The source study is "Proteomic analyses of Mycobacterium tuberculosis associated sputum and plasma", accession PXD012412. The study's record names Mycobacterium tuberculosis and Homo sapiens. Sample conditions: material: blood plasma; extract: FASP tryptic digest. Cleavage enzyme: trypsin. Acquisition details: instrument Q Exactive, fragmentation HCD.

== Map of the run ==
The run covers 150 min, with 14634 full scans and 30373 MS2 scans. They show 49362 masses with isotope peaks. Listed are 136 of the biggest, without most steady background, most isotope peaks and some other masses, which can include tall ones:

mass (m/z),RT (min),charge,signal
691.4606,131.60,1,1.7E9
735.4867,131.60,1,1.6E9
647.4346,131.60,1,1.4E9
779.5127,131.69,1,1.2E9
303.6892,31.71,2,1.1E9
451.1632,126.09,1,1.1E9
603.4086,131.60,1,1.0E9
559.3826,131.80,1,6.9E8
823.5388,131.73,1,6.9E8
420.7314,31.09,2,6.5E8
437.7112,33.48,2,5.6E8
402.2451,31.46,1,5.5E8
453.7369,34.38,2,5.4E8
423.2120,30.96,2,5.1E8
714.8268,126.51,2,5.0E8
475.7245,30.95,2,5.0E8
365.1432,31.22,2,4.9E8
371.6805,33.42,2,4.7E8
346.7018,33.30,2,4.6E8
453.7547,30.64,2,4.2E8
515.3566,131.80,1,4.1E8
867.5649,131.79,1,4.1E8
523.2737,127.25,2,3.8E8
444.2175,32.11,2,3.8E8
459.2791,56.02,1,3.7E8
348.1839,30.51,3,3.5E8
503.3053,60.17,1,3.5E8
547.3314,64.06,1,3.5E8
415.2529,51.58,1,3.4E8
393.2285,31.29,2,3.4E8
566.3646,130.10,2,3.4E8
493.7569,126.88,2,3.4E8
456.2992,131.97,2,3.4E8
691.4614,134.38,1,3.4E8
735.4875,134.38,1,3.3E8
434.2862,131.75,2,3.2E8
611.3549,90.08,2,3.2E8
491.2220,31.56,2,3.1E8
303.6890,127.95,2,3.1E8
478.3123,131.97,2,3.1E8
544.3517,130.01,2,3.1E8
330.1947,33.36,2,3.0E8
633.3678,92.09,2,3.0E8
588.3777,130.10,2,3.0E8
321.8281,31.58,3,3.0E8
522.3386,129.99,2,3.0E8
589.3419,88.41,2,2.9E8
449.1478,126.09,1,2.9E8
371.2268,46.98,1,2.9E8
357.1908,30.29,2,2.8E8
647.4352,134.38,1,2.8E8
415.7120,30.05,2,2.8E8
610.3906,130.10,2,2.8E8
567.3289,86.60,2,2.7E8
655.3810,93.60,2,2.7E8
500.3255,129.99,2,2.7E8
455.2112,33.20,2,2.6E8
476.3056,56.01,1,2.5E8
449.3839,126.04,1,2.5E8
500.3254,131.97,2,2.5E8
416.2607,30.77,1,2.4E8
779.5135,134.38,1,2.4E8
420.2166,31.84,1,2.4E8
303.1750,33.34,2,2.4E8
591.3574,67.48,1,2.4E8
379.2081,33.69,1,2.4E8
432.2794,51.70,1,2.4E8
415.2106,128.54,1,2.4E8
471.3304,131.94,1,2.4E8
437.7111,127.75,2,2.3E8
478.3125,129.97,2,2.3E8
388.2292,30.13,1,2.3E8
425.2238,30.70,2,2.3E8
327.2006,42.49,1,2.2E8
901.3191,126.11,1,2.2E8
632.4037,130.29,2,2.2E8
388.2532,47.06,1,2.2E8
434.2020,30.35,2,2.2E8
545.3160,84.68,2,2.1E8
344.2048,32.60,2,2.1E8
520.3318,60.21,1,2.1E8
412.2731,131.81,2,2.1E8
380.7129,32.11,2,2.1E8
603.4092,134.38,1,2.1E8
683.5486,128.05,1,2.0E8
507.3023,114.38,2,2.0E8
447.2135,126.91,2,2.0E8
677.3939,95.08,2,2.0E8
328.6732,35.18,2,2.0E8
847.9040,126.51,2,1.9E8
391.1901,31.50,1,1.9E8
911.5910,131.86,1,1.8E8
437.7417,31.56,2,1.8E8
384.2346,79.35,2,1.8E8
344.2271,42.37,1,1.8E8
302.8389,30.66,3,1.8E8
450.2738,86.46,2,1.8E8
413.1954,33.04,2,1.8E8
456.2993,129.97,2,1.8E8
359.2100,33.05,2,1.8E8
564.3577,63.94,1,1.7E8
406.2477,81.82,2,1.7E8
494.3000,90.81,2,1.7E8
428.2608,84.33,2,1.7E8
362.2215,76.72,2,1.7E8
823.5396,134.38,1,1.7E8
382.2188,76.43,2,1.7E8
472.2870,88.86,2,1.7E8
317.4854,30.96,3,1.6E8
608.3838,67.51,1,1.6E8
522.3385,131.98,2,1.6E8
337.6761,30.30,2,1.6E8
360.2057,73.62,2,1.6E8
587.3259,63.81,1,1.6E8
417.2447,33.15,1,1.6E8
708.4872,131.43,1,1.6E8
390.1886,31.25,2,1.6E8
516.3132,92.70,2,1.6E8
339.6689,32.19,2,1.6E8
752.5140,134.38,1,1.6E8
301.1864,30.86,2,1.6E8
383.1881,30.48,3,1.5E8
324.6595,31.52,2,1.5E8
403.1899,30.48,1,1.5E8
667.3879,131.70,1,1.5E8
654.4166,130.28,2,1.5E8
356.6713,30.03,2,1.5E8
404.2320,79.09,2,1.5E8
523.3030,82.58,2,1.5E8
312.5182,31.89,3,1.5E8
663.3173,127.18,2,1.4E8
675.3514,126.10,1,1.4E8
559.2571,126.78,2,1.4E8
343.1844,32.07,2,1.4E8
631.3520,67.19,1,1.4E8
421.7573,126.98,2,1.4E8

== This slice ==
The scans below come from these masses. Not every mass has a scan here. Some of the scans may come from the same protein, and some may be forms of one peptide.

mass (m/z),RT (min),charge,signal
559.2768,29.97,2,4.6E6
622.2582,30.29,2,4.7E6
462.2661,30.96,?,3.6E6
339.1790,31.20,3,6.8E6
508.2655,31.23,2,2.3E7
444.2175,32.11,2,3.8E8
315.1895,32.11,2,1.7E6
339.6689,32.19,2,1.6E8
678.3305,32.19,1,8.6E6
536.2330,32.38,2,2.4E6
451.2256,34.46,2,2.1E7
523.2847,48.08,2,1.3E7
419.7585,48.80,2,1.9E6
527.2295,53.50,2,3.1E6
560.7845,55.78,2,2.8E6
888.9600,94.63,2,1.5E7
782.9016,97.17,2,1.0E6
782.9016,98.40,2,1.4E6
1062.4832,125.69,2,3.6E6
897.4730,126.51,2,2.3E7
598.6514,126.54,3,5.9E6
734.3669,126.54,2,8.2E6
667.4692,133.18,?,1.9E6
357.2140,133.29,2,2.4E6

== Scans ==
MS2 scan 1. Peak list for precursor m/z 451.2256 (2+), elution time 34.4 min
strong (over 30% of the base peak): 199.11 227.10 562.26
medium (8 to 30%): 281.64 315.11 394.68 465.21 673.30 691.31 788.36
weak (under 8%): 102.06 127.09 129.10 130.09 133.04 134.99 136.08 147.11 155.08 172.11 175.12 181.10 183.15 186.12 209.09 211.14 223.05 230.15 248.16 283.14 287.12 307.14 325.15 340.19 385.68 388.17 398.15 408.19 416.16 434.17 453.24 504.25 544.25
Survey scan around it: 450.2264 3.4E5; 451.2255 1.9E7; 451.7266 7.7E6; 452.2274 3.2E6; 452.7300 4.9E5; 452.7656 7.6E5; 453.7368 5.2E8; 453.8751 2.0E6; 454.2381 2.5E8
Ranking:
- IPEPGC[+57.0215]TK 99%
Peaks accounted for: [(147.11, "y1"), (248.16, "y2"), (408.19, "y3"), (465.21, "y4"), (562.26, "y5"), (281.64, "y5 2+"), (691.31, "y6"), (788.36, "y7"), (394.68, "y7 2+"), (211.14, "b2"), (340.19, "b3"), (129.10, "y1-H2O"), (130.09, "y1-NH3"), (230.15, "y2-H2O"), (544.25, "y5-H2O"), (673.30, "y6-H2O"), (385.68, "y7-H2O 2+"), (183.15, "a2"), (127.09, "internal-PG-CO"), (155.08, "internal-PG"), (199.11, "internal-PE-CO"), (209.09, "internal-PE-H2O"), (227.10, "internal-PE"), (315.11, "internal-PGC[+57.0215]"), (416.16, "internal-PGC[+57.0215]T"), (102.06, "imm E"), (133.04, "imm C(cam)")]

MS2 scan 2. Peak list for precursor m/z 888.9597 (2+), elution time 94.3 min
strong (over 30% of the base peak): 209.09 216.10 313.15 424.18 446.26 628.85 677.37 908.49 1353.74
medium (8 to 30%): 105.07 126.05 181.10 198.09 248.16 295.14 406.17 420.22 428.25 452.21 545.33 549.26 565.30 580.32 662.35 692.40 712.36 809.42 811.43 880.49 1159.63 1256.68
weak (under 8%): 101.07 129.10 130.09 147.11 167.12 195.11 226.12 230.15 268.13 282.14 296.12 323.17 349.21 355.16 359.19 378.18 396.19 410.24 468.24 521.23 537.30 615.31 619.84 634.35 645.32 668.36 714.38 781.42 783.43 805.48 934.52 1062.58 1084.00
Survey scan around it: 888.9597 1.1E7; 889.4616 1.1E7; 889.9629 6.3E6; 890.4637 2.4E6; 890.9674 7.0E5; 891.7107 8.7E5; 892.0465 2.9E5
Ranking:
- [-17.0265]-QPSQPPPQEIFVPTTK 99%
Peaks accounted for: [(147.11, "y1"), (248.16, "y2"), (349.21, "y3"), (446.26, "y4"), (545.33, "y5"), (692.40, "y6"), (805.48, "y7"), (934.52, "y8"), (1062.58, "y9"), (1159.63, "y10"), (580.32, "y10 2+"), (1256.68, "y11"), (628.85, "y11 2+"), (1353.74, "y12"), (677.37, "y12 2+"), (209.09, "b2"), (296.12, "b3"), (424.18, "b4"), (521.23, "b5"), (129.10, "y1-H2O"), (130.09, "y1-NH3"), (230.15, "y2-H2O"), (428.25, "y4-H2O"), (619.84, "y11-H2O 2+"), (668.36, "y12-H2O 2+"), (406.17, "b4-H2O"), (181.10, "a2"), (268.13, "a3"), (396.19, "a4"), (167.12, "internal-PP-CO"), (195.11, "internal-PP"), (198.09, "internal-SQ-H2O"), (216.10, "internal-SQ"), (226.12, "internal-QP"), (295.14, "internal-PSQ-H2O"), (313.15, "internal-PSQ"), (323.17, "internal-QPP"), (355.16, "internal-PQE"), (420.22, "internal-QPPP"), (452.21, "internal-PPQE"), (468.24, "internal-PQEI"), (549.26, "internal-PPPQE"), (565.30, "internal-PPQEI"), (615.31, "internal-PQEIF"), (662.35, "internal-PPPQEI"), (712.36, "internal-PPQEIF"), (714.38, "internal-PQEIFV"), (101.07, "imm Q")]

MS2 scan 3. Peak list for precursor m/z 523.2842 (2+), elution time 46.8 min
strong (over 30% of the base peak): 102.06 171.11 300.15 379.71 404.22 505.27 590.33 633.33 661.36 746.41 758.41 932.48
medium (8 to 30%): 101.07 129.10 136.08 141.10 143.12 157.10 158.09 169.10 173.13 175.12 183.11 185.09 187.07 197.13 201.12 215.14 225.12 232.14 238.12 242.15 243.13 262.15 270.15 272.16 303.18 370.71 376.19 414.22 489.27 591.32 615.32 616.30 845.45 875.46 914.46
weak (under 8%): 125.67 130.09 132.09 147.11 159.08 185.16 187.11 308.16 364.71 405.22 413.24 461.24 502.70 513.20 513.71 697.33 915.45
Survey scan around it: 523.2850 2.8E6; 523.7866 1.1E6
Ranking:
- LGELQTTAGR 99%
Peaks accounted for: [(175.12, "y1"), (232.14, "y2"), (303.18, "y3"), (404.22, "y4"), (505.27, "y5"), (633.33, "y6"), (746.41, "y7"), (875.46, "y8"), (932.48, "y9"), (171.11, "b2"), (300.15, "b3"), (413.24, "b4"), (158.09, "y1-NH3"), (615.32, "y6-H2O"), (616.30, "y6-NH3"), (308.16, "y6-H2O 2+"), (364.71, "y7-H2O 2+"), (914.46, "y9-H2O"), (915.45, "y9-NH3"), (143.12, "a2"), (272.16, "a3"), (159.08, "internal-GE-CO"), (187.07, "internal-GE"), (215.14, "internal-EL-CO"), (225.12, "internal-EL-H2O"), (242.15, "internal-LQ"), (243.13, "internal-EL"), (101.07, "imm Q"), (102.06, "imm E")]

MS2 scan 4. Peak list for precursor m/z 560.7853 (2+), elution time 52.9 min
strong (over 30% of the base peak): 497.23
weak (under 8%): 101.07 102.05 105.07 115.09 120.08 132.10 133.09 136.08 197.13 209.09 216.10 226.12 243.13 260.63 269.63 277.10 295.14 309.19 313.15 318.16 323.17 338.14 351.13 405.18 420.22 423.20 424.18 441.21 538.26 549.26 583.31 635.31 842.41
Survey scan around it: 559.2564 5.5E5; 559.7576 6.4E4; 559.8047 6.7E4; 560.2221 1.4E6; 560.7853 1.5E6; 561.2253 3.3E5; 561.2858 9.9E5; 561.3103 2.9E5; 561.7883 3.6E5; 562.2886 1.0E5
Ranking:
- QPSQPPPQEI 99%
Peaks accounted for: [(132.10, "y1"), (583.31, "y5"), (226.12, "b2"), (313.15, "b3"), (441.21, "b4"), (538.26, "b5"), (635.31, "b6"), (243.13, "y2-H2O"), (209.09, "b2-NH3"), (295.14, "b3-H2O"), (423.20, "b4-H2O"), (424.18, "b4-NH3"), (842.41, "b8-H2O"), (101.07, "a1"), (102.05, "imm E")]

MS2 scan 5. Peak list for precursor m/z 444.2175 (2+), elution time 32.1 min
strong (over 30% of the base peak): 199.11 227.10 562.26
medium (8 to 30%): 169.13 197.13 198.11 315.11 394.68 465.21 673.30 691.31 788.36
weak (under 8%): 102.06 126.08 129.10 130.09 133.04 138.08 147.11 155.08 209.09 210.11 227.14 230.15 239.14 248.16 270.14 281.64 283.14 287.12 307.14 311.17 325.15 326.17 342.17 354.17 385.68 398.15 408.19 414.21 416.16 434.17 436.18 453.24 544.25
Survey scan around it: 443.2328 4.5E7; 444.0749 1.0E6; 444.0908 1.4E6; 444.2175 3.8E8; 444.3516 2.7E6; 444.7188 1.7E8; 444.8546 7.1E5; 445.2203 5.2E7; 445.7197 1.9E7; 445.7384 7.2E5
Ranking:
- VPEPGC[+57.0215]TK 99%
Peaks accounted for: [(147.11, "y1"), (248.16, "y2"), (408.19, "y3"), (465.21, "y4"), (562.26, "y5"), (281.64, "y5 2+"), (691.31, "y6"), (788.36, "y7"), (394.68, "y7 2+"), (197.13, "b2"), (326.17, "b3"), (129.10, "y1-H2O"), (130.09, "y1-NH3"), (230.15, "y2-H2O"), (544.25, "y5-H2O"), (673.30, "y6-H2O"), (385.68, "y7-H2O 2+"), (169.13, "a2"), (155.08, "internal-PG"), (199.11, "internal-PE-CO"), (209.09, "internal-PE-H2O"), (227.10, "internal-PE"), (315.11, "internal-PGC[+57.0215]"), (416.16, "internal-PGC[+57.0215]T"), (102.06, "imm E"), (133.04, "imm C(cam)")]

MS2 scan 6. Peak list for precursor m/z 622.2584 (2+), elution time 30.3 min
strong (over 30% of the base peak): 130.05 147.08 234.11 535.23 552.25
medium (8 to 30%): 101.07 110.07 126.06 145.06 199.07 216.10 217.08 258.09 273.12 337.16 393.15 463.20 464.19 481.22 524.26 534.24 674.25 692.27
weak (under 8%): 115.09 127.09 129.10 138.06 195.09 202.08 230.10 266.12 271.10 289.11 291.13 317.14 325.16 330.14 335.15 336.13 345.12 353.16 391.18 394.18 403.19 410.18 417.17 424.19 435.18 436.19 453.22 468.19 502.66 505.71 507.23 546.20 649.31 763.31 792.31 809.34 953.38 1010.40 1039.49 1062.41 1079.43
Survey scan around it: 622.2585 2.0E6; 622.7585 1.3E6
Ranking:
- QSHGAAPC[+57.0215]SGGSQ 99%
Peaks accounted for: [(147.08, "y1"), (234.11, "y2"), (291.13, "y3"), (435.18, "y5"), (692.27, "y7"), (763.31, "y8"), (216.10, "b2"), (353.16, "b3"), (410.18, "b4"), (481.22, "b5"), (552.25, "b6"), (649.31, "b7"), (325.16, "b7 2+"), (809.34, "b8"), (953.38, "b10"), (1010.40, "b11"), (505.71, "b11 2+"), (130.05, "y1-NH3"), (217.08, "y2-NH3"), (273.12, "y3-H2O"), (330.14, "y4-H2O"), (417.17, "y5-H2O"), (674.25, "y7-H2O"), (199.07, "b2-NH3"), (335.15, "b3-H2O"), (336.13, "b3-NH3"), (393.15, "b4-NH3"), (463.20, "b5-H2O"), (464.19, "b5-NH3"), (534.24, "b6-H2O"), (535.23, "b6-NH3"), (792.31, "b8-NH3"), (468.19, "b10-H2O 2+"), (1079.43, "b12-H2O"), (101.07, "a1"), (453.22, "a5"), (524.26, "a6"), (145.06, "internal-SG"), (195.09, "internal-HG"), (202.08, "internal-SGG"), (230.10, "internal-PC[+57.0215]-CO"), (258.09, "internal-PC[+57.0215]"), (266.12, "internal-HGA"), (289.11, "internal-SGGS"), (337.16, "internal-HGAA"), (345.12, "internal-PC[+57.0215]S"), (546.20, "internal-PC[+57.0215]SGGS"), (110.07, "imm H")]

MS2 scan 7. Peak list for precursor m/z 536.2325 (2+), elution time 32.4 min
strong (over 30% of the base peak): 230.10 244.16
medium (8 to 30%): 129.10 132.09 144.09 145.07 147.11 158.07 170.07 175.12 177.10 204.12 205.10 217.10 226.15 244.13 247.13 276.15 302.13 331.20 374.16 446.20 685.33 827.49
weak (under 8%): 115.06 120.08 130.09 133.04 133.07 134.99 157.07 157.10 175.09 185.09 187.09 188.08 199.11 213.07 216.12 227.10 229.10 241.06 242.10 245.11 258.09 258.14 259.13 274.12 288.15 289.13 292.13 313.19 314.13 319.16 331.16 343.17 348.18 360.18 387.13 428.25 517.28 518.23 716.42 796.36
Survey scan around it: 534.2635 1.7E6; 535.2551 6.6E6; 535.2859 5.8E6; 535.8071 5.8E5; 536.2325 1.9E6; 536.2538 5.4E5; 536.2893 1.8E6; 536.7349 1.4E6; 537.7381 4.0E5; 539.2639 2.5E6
Ranking:
- C[+57.0215]PEPC[+57.0215]PSPK 95%
Peaks accounted for: [(147.11, "y1"), (244.16, "y2"), (331.20, "y3"), (428.25, "y4"), (685.33, "y6"), (343.17, "y6 2+"), (258.09, "b2"), (387.13, "b3"), (129.10, "y1-H2O"), (130.09, "y1-NH3"), (226.15, "y2-H2O"), (313.19, "y3-H2O"), (796.36, "y7-H2O"), (133.04, "a1")]

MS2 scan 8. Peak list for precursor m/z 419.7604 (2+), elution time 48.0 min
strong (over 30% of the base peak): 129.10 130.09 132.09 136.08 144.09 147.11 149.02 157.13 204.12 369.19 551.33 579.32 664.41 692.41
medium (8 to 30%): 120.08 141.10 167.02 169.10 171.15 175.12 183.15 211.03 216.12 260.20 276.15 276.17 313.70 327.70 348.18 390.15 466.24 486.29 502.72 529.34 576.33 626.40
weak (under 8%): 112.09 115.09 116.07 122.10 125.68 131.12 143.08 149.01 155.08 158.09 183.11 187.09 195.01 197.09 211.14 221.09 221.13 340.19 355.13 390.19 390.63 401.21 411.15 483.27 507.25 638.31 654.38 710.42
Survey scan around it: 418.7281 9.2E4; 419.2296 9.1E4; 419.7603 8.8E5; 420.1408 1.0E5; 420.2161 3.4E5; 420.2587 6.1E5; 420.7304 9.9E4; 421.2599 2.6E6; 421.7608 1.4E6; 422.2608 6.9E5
Ranking:
- Q[-17.0265]TRPILK 35%
Peaks accounted for: [(147.11, "y1"), (260.20, "y2"), (369.19, "b3"), (466.24, "b4"), (579.32, "b5"), (692.41, "b6"), (129.10, "y1-H2O"), (130.09, "y1-NH3"), (551.33, "a5"), (664.41, "a6"), (112.09, "imm R-NH3")]

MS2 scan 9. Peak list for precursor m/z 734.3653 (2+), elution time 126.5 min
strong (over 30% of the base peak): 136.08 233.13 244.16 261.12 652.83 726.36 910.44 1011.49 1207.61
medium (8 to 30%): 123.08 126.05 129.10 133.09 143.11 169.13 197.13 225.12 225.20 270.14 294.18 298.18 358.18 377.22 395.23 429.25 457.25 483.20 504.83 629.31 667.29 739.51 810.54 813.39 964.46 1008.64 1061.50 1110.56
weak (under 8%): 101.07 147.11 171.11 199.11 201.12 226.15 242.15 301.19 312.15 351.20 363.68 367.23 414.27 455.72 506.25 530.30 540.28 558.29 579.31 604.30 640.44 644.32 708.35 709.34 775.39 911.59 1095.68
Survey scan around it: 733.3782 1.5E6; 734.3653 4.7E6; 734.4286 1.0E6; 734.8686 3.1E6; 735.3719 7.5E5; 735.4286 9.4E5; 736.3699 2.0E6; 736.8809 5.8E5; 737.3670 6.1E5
Ranking:
- YPPVTPSPPC[+57.0215]QPK 99%
Peaks accounted for: [(147.11, "y1"), (244.16, "y2"), (629.31, "y5"), (726.36, "y6"), (363.68, "y6 2+"), (813.39, "y7"), (910.44, "y8"), (455.72, "y8 2+"), (1011.49, "y9"), (506.25, "y9 2+"), (1110.56, "y10"), (1207.61, "y11"), (604.30, "y11 2+"), (652.83, "y12 2+"), (261.12, "b2"), (358.18, "b3"), (457.25, "b4"), (558.29, "b5"), (129.10, "y1-H2O"), (226.15, "y2-H2O"), (709.34, "y6-NH3"), (644.32, "y12-NH3 2+"), (540.28, "b5-H2O"), (233.13, "a2"), (429.25, "a4"), (530.30, "a5"), (169.13, "internal-PV-CO"), (171.11, "internal-TP-CO"), (197.13, "internal-PV"), (199.11, "internal-TP"), (201.12, "internal-VT"), (294.18, "internal-PPV"), (298.18, "internal-PVT"), (395.23, "internal-PPVT"), (483.20, "internal-PPC[+57.0215]Q"), (579.31, "internal-PPVTPS"), (667.29, "internal-PSPPC[+57.0215]Q"), (101.07, "imm Q"), (136.08, "imm Y")]

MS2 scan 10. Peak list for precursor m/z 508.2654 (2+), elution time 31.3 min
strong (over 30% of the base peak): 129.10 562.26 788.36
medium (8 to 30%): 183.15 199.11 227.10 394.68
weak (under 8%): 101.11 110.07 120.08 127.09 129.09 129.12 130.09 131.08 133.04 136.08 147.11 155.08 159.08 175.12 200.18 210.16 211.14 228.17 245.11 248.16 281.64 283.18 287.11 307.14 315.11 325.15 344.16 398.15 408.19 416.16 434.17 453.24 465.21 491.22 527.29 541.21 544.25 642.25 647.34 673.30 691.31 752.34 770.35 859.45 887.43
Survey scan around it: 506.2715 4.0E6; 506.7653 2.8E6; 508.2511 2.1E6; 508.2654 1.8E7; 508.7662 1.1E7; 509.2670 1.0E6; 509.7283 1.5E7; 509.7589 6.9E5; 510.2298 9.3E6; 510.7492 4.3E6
Compared with scan 5, this peptide measures about 128.10 Da heavier. The peaks in common include scan 5's y2, y3, y4, y5, y5 2+, y6, y7 and y7 2+.
Ranking:
- KVPEPGC[+57.0215]TK 99%
Peaks accounted for: [(147.11, "y1"), (248.16, "y2"), (408.19, "y3"), (465.21, "y4"), (562.26, "y5"), (281.64, "y5 2+"), (691.31, "y6"), (788.36, "y7"), (394.68, "y7 2+"), (887.43, "y8"), (228.17, "b2"), (129.10, "y1-H2O"), (130.09, "y1-NH3"), (544.25, "y5-H2O"), (673.30, "y6-H2O"), (770.35, "y7-H2O"), (210.16, "b2-H2O"), (211.14, "b2-NH3"), (101.11, "a1"), (200.18, "a2"), (127.09, "internal-PG-CO"), (155.08, "internal-PG"), (199.11, "internal-PE-CO"), (227.10, "internal-PE"), (315.11, "internal-PGC[+57.0215]"), (416.16, "internal-PGC[+57.0215]T"), (541.21, "internal-PEPGC[+57.0215]"), (642.25, "internal-PEPGC[+57.0215]T"), (133.04, "imm C(cam)")]

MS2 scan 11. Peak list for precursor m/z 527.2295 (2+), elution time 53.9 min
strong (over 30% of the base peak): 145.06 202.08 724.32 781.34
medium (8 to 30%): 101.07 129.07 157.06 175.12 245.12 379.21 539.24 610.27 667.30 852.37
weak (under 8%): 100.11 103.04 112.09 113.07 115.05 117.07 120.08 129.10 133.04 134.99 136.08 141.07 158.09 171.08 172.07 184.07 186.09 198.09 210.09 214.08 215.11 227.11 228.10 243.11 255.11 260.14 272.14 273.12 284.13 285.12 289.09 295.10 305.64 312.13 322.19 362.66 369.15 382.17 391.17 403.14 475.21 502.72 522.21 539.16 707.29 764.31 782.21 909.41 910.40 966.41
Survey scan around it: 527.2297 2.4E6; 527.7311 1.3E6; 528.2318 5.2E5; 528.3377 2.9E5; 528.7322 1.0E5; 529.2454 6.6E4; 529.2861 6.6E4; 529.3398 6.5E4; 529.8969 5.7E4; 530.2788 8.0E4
Ranking:
- SGGAGGGAC[+57.0215]GFR 99%
Peaks accounted for: [(175.12, "y1"), (322.19, "y2"), (379.21, "y3"), (539.24, "y4"), (610.27, "y5"), (667.30, "y6"), (724.32, "y7"), (362.66, "y7 2+"), (781.34, "y8"), (391.17, "y8 2+"), (852.37, "y9"), (145.06, "b2"), (202.08, "b3"), (273.12, "b4"), (158.09, "y1-NH3"), (522.21, "y4-NH3"), (707.29, "y7-NH3"), (764.31, "y8-NH3"), (184.07, "b3-H2O"), (255.11, "b4-H2O"), (312.13, "b5-H2O"), (369.15, "b6-H2O"), (117.07, "a2"), (245.12, "a4"), (101.07, "internal-GA-CO"), (115.05, "internal-GG"), (129.07, "internal-GA"), (172.07, "internal-GGG"), (186.09, "internal-GGA"), (243.11, "internal-GGAG"), (289.09, "internal-GAC[+57.0215]"), (112.09, "imm R-NH3"), (120.08, "imm F"), (133.04, "imm C(cam)")]

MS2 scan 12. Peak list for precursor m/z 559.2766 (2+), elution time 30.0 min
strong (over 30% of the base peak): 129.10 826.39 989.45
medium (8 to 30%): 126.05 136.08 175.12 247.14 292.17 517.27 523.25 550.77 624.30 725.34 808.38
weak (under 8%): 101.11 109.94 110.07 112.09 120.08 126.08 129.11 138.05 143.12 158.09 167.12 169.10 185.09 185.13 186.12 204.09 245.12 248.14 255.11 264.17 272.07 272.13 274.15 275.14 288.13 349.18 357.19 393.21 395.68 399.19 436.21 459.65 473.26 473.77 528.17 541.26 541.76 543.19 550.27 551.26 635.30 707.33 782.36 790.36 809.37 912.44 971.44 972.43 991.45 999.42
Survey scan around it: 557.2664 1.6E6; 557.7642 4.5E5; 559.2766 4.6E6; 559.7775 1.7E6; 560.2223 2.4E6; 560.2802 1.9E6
Ranking:
- KYTTTSSSSR 99%
Peaks accounted for: [(175.12, "y1"), (349.18, "y3"), (436.21, "y4"), (523.25, "y5"), (624.30, "y6"), (725.34, "y7"), (826.39, "y8"), (989.45, "y9"), (292.17, "b2"), (393.21, "b3"), (158.09, "y1-NH3"), (245.12, "y2-NH3"), (707.33, "y7-H2O"), (808.38, "y8-H2O"), (809.37, "y8-NH3"), (971.44, "y9-H2O"), (972.43, "y9-NH3"), (274.15, "b2-H2O"), (275.14, "b2-NH3"), (101.11, "a1"), (264.17, "a2"), (550.27, "prec-H2O 2+"), (550.77, "prec-NH3 2+"), (112.09, "imm R-NH3"), (136.08, "imm Y")]

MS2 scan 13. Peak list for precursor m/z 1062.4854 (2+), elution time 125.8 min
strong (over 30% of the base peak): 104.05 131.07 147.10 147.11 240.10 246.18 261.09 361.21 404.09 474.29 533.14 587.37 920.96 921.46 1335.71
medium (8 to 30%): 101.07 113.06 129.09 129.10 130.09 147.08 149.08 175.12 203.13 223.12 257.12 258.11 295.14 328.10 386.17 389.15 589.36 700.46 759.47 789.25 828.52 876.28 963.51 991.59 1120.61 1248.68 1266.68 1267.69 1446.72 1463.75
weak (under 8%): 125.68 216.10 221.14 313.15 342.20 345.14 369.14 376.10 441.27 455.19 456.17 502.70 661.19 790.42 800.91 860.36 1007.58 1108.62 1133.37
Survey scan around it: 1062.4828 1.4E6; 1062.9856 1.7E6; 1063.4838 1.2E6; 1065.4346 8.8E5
Ranking:
- C[+39.9949]EMEQQSQEYQILLDVK 70%
Peaks accounted for: [(147.11, "y1"), (246.18, "y2"), (361.21, "y3"), (474.29, "y4"), (587.37, "y5"), (700.46, "y6"), (828.52, "y7"), (991.59, "y8"), (1120.61, "y9"), (1248.68, "y10"), (1335.71, "y11"), (1463.75, "y12"), (404.09, "b3"), (533.14, "b4"), (661.19, "b5"), (789.25, "b6"), (876.28, "b7"), (1133.37, "b9"), (129.10, "y1-H2O"), (130.09, "y1-NH3"), (1446.72, "y12-NH3"), (376.10, "a3"), (216.10, "internal-QS"), (240.10, "internal-EQ-H2O"), (257.12, "internal-QQ"), (258.11, "internal-EQ"), (261.09, "internal-EM"), (342.20, "internal-LLD"), (345.14, "internal-SQE"), (386.17, "internal-EQQ"), (389.15, "internal-MEQ"), (441.27, "internal-LLDV"), (101.07, "imm Q"), (104.05, "imm M")]

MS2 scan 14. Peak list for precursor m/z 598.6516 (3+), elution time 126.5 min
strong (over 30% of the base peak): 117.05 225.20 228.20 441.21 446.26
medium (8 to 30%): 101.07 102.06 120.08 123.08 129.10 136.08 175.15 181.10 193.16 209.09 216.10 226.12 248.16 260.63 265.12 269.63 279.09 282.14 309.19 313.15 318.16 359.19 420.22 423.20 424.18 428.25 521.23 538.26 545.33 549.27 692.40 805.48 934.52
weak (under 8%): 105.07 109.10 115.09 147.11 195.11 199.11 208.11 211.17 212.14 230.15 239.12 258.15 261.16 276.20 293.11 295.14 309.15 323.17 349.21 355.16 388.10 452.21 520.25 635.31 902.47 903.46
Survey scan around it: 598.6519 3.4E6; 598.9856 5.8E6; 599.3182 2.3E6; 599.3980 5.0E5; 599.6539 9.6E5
Relative to scan 2, the neutral mass is about 17.03 Da heavier. Recurring here: scan 2's y1, y2, y3, y4, y5, y6, y7 and y8. Shifted by that mass: that scan's b2 to 226.12, b3 to 313.15, b4 to 441.21, b5 to 538.26.
Ranking:
- QPSQPPPQEIFVPTTK 99%
Peaks accounted for: [(147.11, "y1"), (248.16, "y2"), (349.21, "y3"), (446.26, "y4"), (545.33, "y5"), (692.40, "y6"), (805.48, "y7"), (934.52, "y8"), (226.12, "b2"), (313.15, "b3"), (441.21, "b4"), (538.26, "b5"), (635.31, "b6"), (129.10, "y1-H2O"), (230.15, "y2-H2O"), (428.25, "y4-H2O"), (208.11, "b2-H2O"), (209.09, "b2-NH3"), (295.14, "b3-H2O"), (423.20, "b4-H2O"), (424.18, "b4-NH3"), (520.25, "b5-H2O"), (521.23, "b5-NH3"), (101.07, "a1"), (181.10, "internal-PT-H2O"), (195.11, "internal-PP"), (199.11, "internal-PT"), (216.10, "internal-SQ"), (261.16, "internal-IF"), (323.17, "internal-QPP"), (355.16, "internal-PQE"), (420.22, "internal-QPPP"), (452.21, "internal-PPQE"), (549.27, "internal-PPPQE"), (102.06, "imm E"), (120.08, "imm F")]

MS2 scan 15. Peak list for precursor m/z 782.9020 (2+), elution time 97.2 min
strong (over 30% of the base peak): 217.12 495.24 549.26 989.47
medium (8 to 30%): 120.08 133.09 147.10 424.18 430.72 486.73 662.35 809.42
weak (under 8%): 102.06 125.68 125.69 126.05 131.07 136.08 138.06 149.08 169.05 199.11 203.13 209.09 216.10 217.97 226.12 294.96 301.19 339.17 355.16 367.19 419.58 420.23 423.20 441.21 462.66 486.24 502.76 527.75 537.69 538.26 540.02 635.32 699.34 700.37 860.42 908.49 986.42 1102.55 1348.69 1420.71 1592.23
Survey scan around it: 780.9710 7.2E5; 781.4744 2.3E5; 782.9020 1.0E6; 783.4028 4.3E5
Relative to scan 14, this peptide measures about 229.14 Da lighter. Recurring here: scan 14's b2, b4 and b5. Shifted by that mass: scan 14's y4 to 217.12 (y2 here).
Ranking:
- QPSQPPPQEIFVPT 98%
Peaks accounted for: [(217.12, "y2"), (226.12, "b2"), (441.21, "b4"), (538.26, "b5"), (860.42, "b8"), (989.47, "b9"), (1102.55, "b10"), (1348.69, "b12"), (102.06, "y1-H2O"), (199.11, "y2-H2O"), (209.09, "b2-NH3"), (423.20, "b4-H2O"), (424.18, "b4-NH3"), (216.10, "internal-SQ"), (355.16, "internal-PQE"), (420.23, "internal-QPPP"), (549.26, "internal-PPPQE"), (662.35, "internal-PPPQEI"), (120.08, "imm F")]

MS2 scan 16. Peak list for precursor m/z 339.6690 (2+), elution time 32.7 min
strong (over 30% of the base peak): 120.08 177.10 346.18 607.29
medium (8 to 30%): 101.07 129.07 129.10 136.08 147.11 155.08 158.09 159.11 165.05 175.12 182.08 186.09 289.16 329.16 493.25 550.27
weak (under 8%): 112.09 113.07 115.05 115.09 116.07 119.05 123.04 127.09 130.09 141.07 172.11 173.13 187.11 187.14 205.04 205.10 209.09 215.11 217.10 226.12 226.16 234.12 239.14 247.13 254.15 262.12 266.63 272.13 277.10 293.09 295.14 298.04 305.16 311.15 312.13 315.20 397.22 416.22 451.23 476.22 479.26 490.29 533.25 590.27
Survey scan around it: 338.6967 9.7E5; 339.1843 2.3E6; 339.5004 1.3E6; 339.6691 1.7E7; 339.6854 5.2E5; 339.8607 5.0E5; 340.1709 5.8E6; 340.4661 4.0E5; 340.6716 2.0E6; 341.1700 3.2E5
Ranking:
- AGGFGGGR 99%
Peaks accounted for: [(175.12, "y1"), (289.16, "y3"), (346.18, "y4"), (493.25, "y5"), (247.13, "y5 2+"), (550.27, "y6"), (607.29, "y7"), (129.07, "b2"), (186.09, "b3"), (215.11, "y2-NH3"), (272.13, "y3-NH3"), (329.16, "y4-NH3"), (476.22, "y5-NH3"), (533.25, "y6-NH3"), (590.27, "y7-NH3"), (101.07, "a2"), (158.09, "a3"), (115.05, "internal-GG"), (177.10, "internal-GF-CO"), (205.10, "internal-GF"), (262.12, "internal-GGF"), (112.09, "imm R-NH3"), (120.08, "imm F")]

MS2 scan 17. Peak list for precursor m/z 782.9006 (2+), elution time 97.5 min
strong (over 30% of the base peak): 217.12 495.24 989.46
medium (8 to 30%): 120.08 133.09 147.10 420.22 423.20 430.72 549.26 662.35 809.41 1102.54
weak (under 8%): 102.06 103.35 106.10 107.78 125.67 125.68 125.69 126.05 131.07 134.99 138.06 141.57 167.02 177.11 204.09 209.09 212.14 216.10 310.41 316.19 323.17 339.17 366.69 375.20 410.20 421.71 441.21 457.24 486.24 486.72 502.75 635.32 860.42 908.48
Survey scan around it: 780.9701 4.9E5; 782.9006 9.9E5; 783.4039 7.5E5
Same precursor as scan 15 and at about the same time. Recurring here: scan 15's b4, b8, b9, b10 and y2.
Ranking:
- QPSQPPPQEIFVPT 98%
Peaks accounted for: [(217.12, "y2"), (316.19, "y3"), (441.21, "b4"), (635.32, "b6"), (860.42, "b8"), (989.46, "b9"), (1102.54, "b10"), (102.06, "y1-H2O"), (209.09, "b2-NH3"), (423.20, "b4-H2O"), (216.10, "internal-SQ"), (323.17, "internal-QPP"), (420.22, "internal-QPPP"), (549.26, "internal-PPPQE"), (662.35, "internal-PPPQEI"), (120.08, "imm F")]

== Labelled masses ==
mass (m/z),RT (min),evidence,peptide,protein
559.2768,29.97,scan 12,KYTTTSSSSR,"KRT6A (or a close relative), a contaminant"
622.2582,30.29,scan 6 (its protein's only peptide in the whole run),QSHGAAPC[+57.0215]SGGSQ,S100A7 (or a close relative) (rests on one peptide)
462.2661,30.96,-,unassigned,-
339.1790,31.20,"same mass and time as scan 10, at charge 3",KVPEPGC[+57.0215]TK,SPRR3
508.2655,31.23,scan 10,KVPEPGC[+57.0215]TK,SPRR3
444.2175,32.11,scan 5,VPEPGC[+57.0215]TK,SPRR3
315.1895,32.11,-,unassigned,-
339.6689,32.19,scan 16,AGGFGGGR,"KRT76 (or a close relative), a contaminant"
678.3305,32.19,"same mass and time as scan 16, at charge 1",AGGFGGGR,"KRT76 (or a close relative), a contaminant"
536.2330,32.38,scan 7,C[+57.0215]PEPC[+57.0215]PSPK,SPRR2D
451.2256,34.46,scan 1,IPEPGC[+57.0215]TK,SPRR3
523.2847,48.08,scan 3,LGELQTTAGR,"KRT76 (or a close relative), a contaminant"
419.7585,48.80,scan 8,Q[-17.0265]TRPILK (only a guess),"KRT16 (or a close relative), a contaminant, if the peptide is right"
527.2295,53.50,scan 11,SGGAGGGAC[+57.0215]GFR,"KRT76 (or a close relative), a contaminant"
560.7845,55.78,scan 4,QPSQPPPQEI,SPRR3
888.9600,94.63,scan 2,[-17.0265]-QPSQPPPQEIFVPTTK,SPRR3
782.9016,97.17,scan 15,QPSQPPPQEIFVPT,SPRR3
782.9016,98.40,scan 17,QPSQPPPQEIFVPT,SPRR3
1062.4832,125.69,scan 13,C[+39.9949]EMEQQSQEYQILLDVK (uncertain),"KRT16 (or a close relative), a contaminant, if the peptide is right"
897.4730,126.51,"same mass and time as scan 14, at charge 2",QPSQPPPQEIFVPTTK,SPRR3
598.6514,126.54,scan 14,QPSQPPPQEIFVPTTK,SPRR3
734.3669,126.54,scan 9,YPPVTPSPPC[+57.0215]QPK,SPRR2D (or a close relative)
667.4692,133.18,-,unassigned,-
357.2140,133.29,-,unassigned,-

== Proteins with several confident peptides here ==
- Scans 1, 2, 4, 5, 10, 14, 15 and 17: 6 peptides of Small proline-rich protein 3 (SPRR3, Q9UBC9). These scans cover residues 23-38 and 53-68 of its 169 residues.
- Scans 3, 11 and 16: 3 peptides of Keratin, type II cytoskeletal 2 oral (KRT76, Q01546), a common contaminant. These scans cover residues 36-47, 78-85 and 380-389 of its 638 residues. 2 of the peptides could also come from a close relative.
- Scans 7 and 9: 2 peptides of Small proline-rich protein 2D (SPRR2D, P22532). These scans cover residues 32-40 and 54-66 of its 72 residues. 1 of the peptides could also come from a close relative.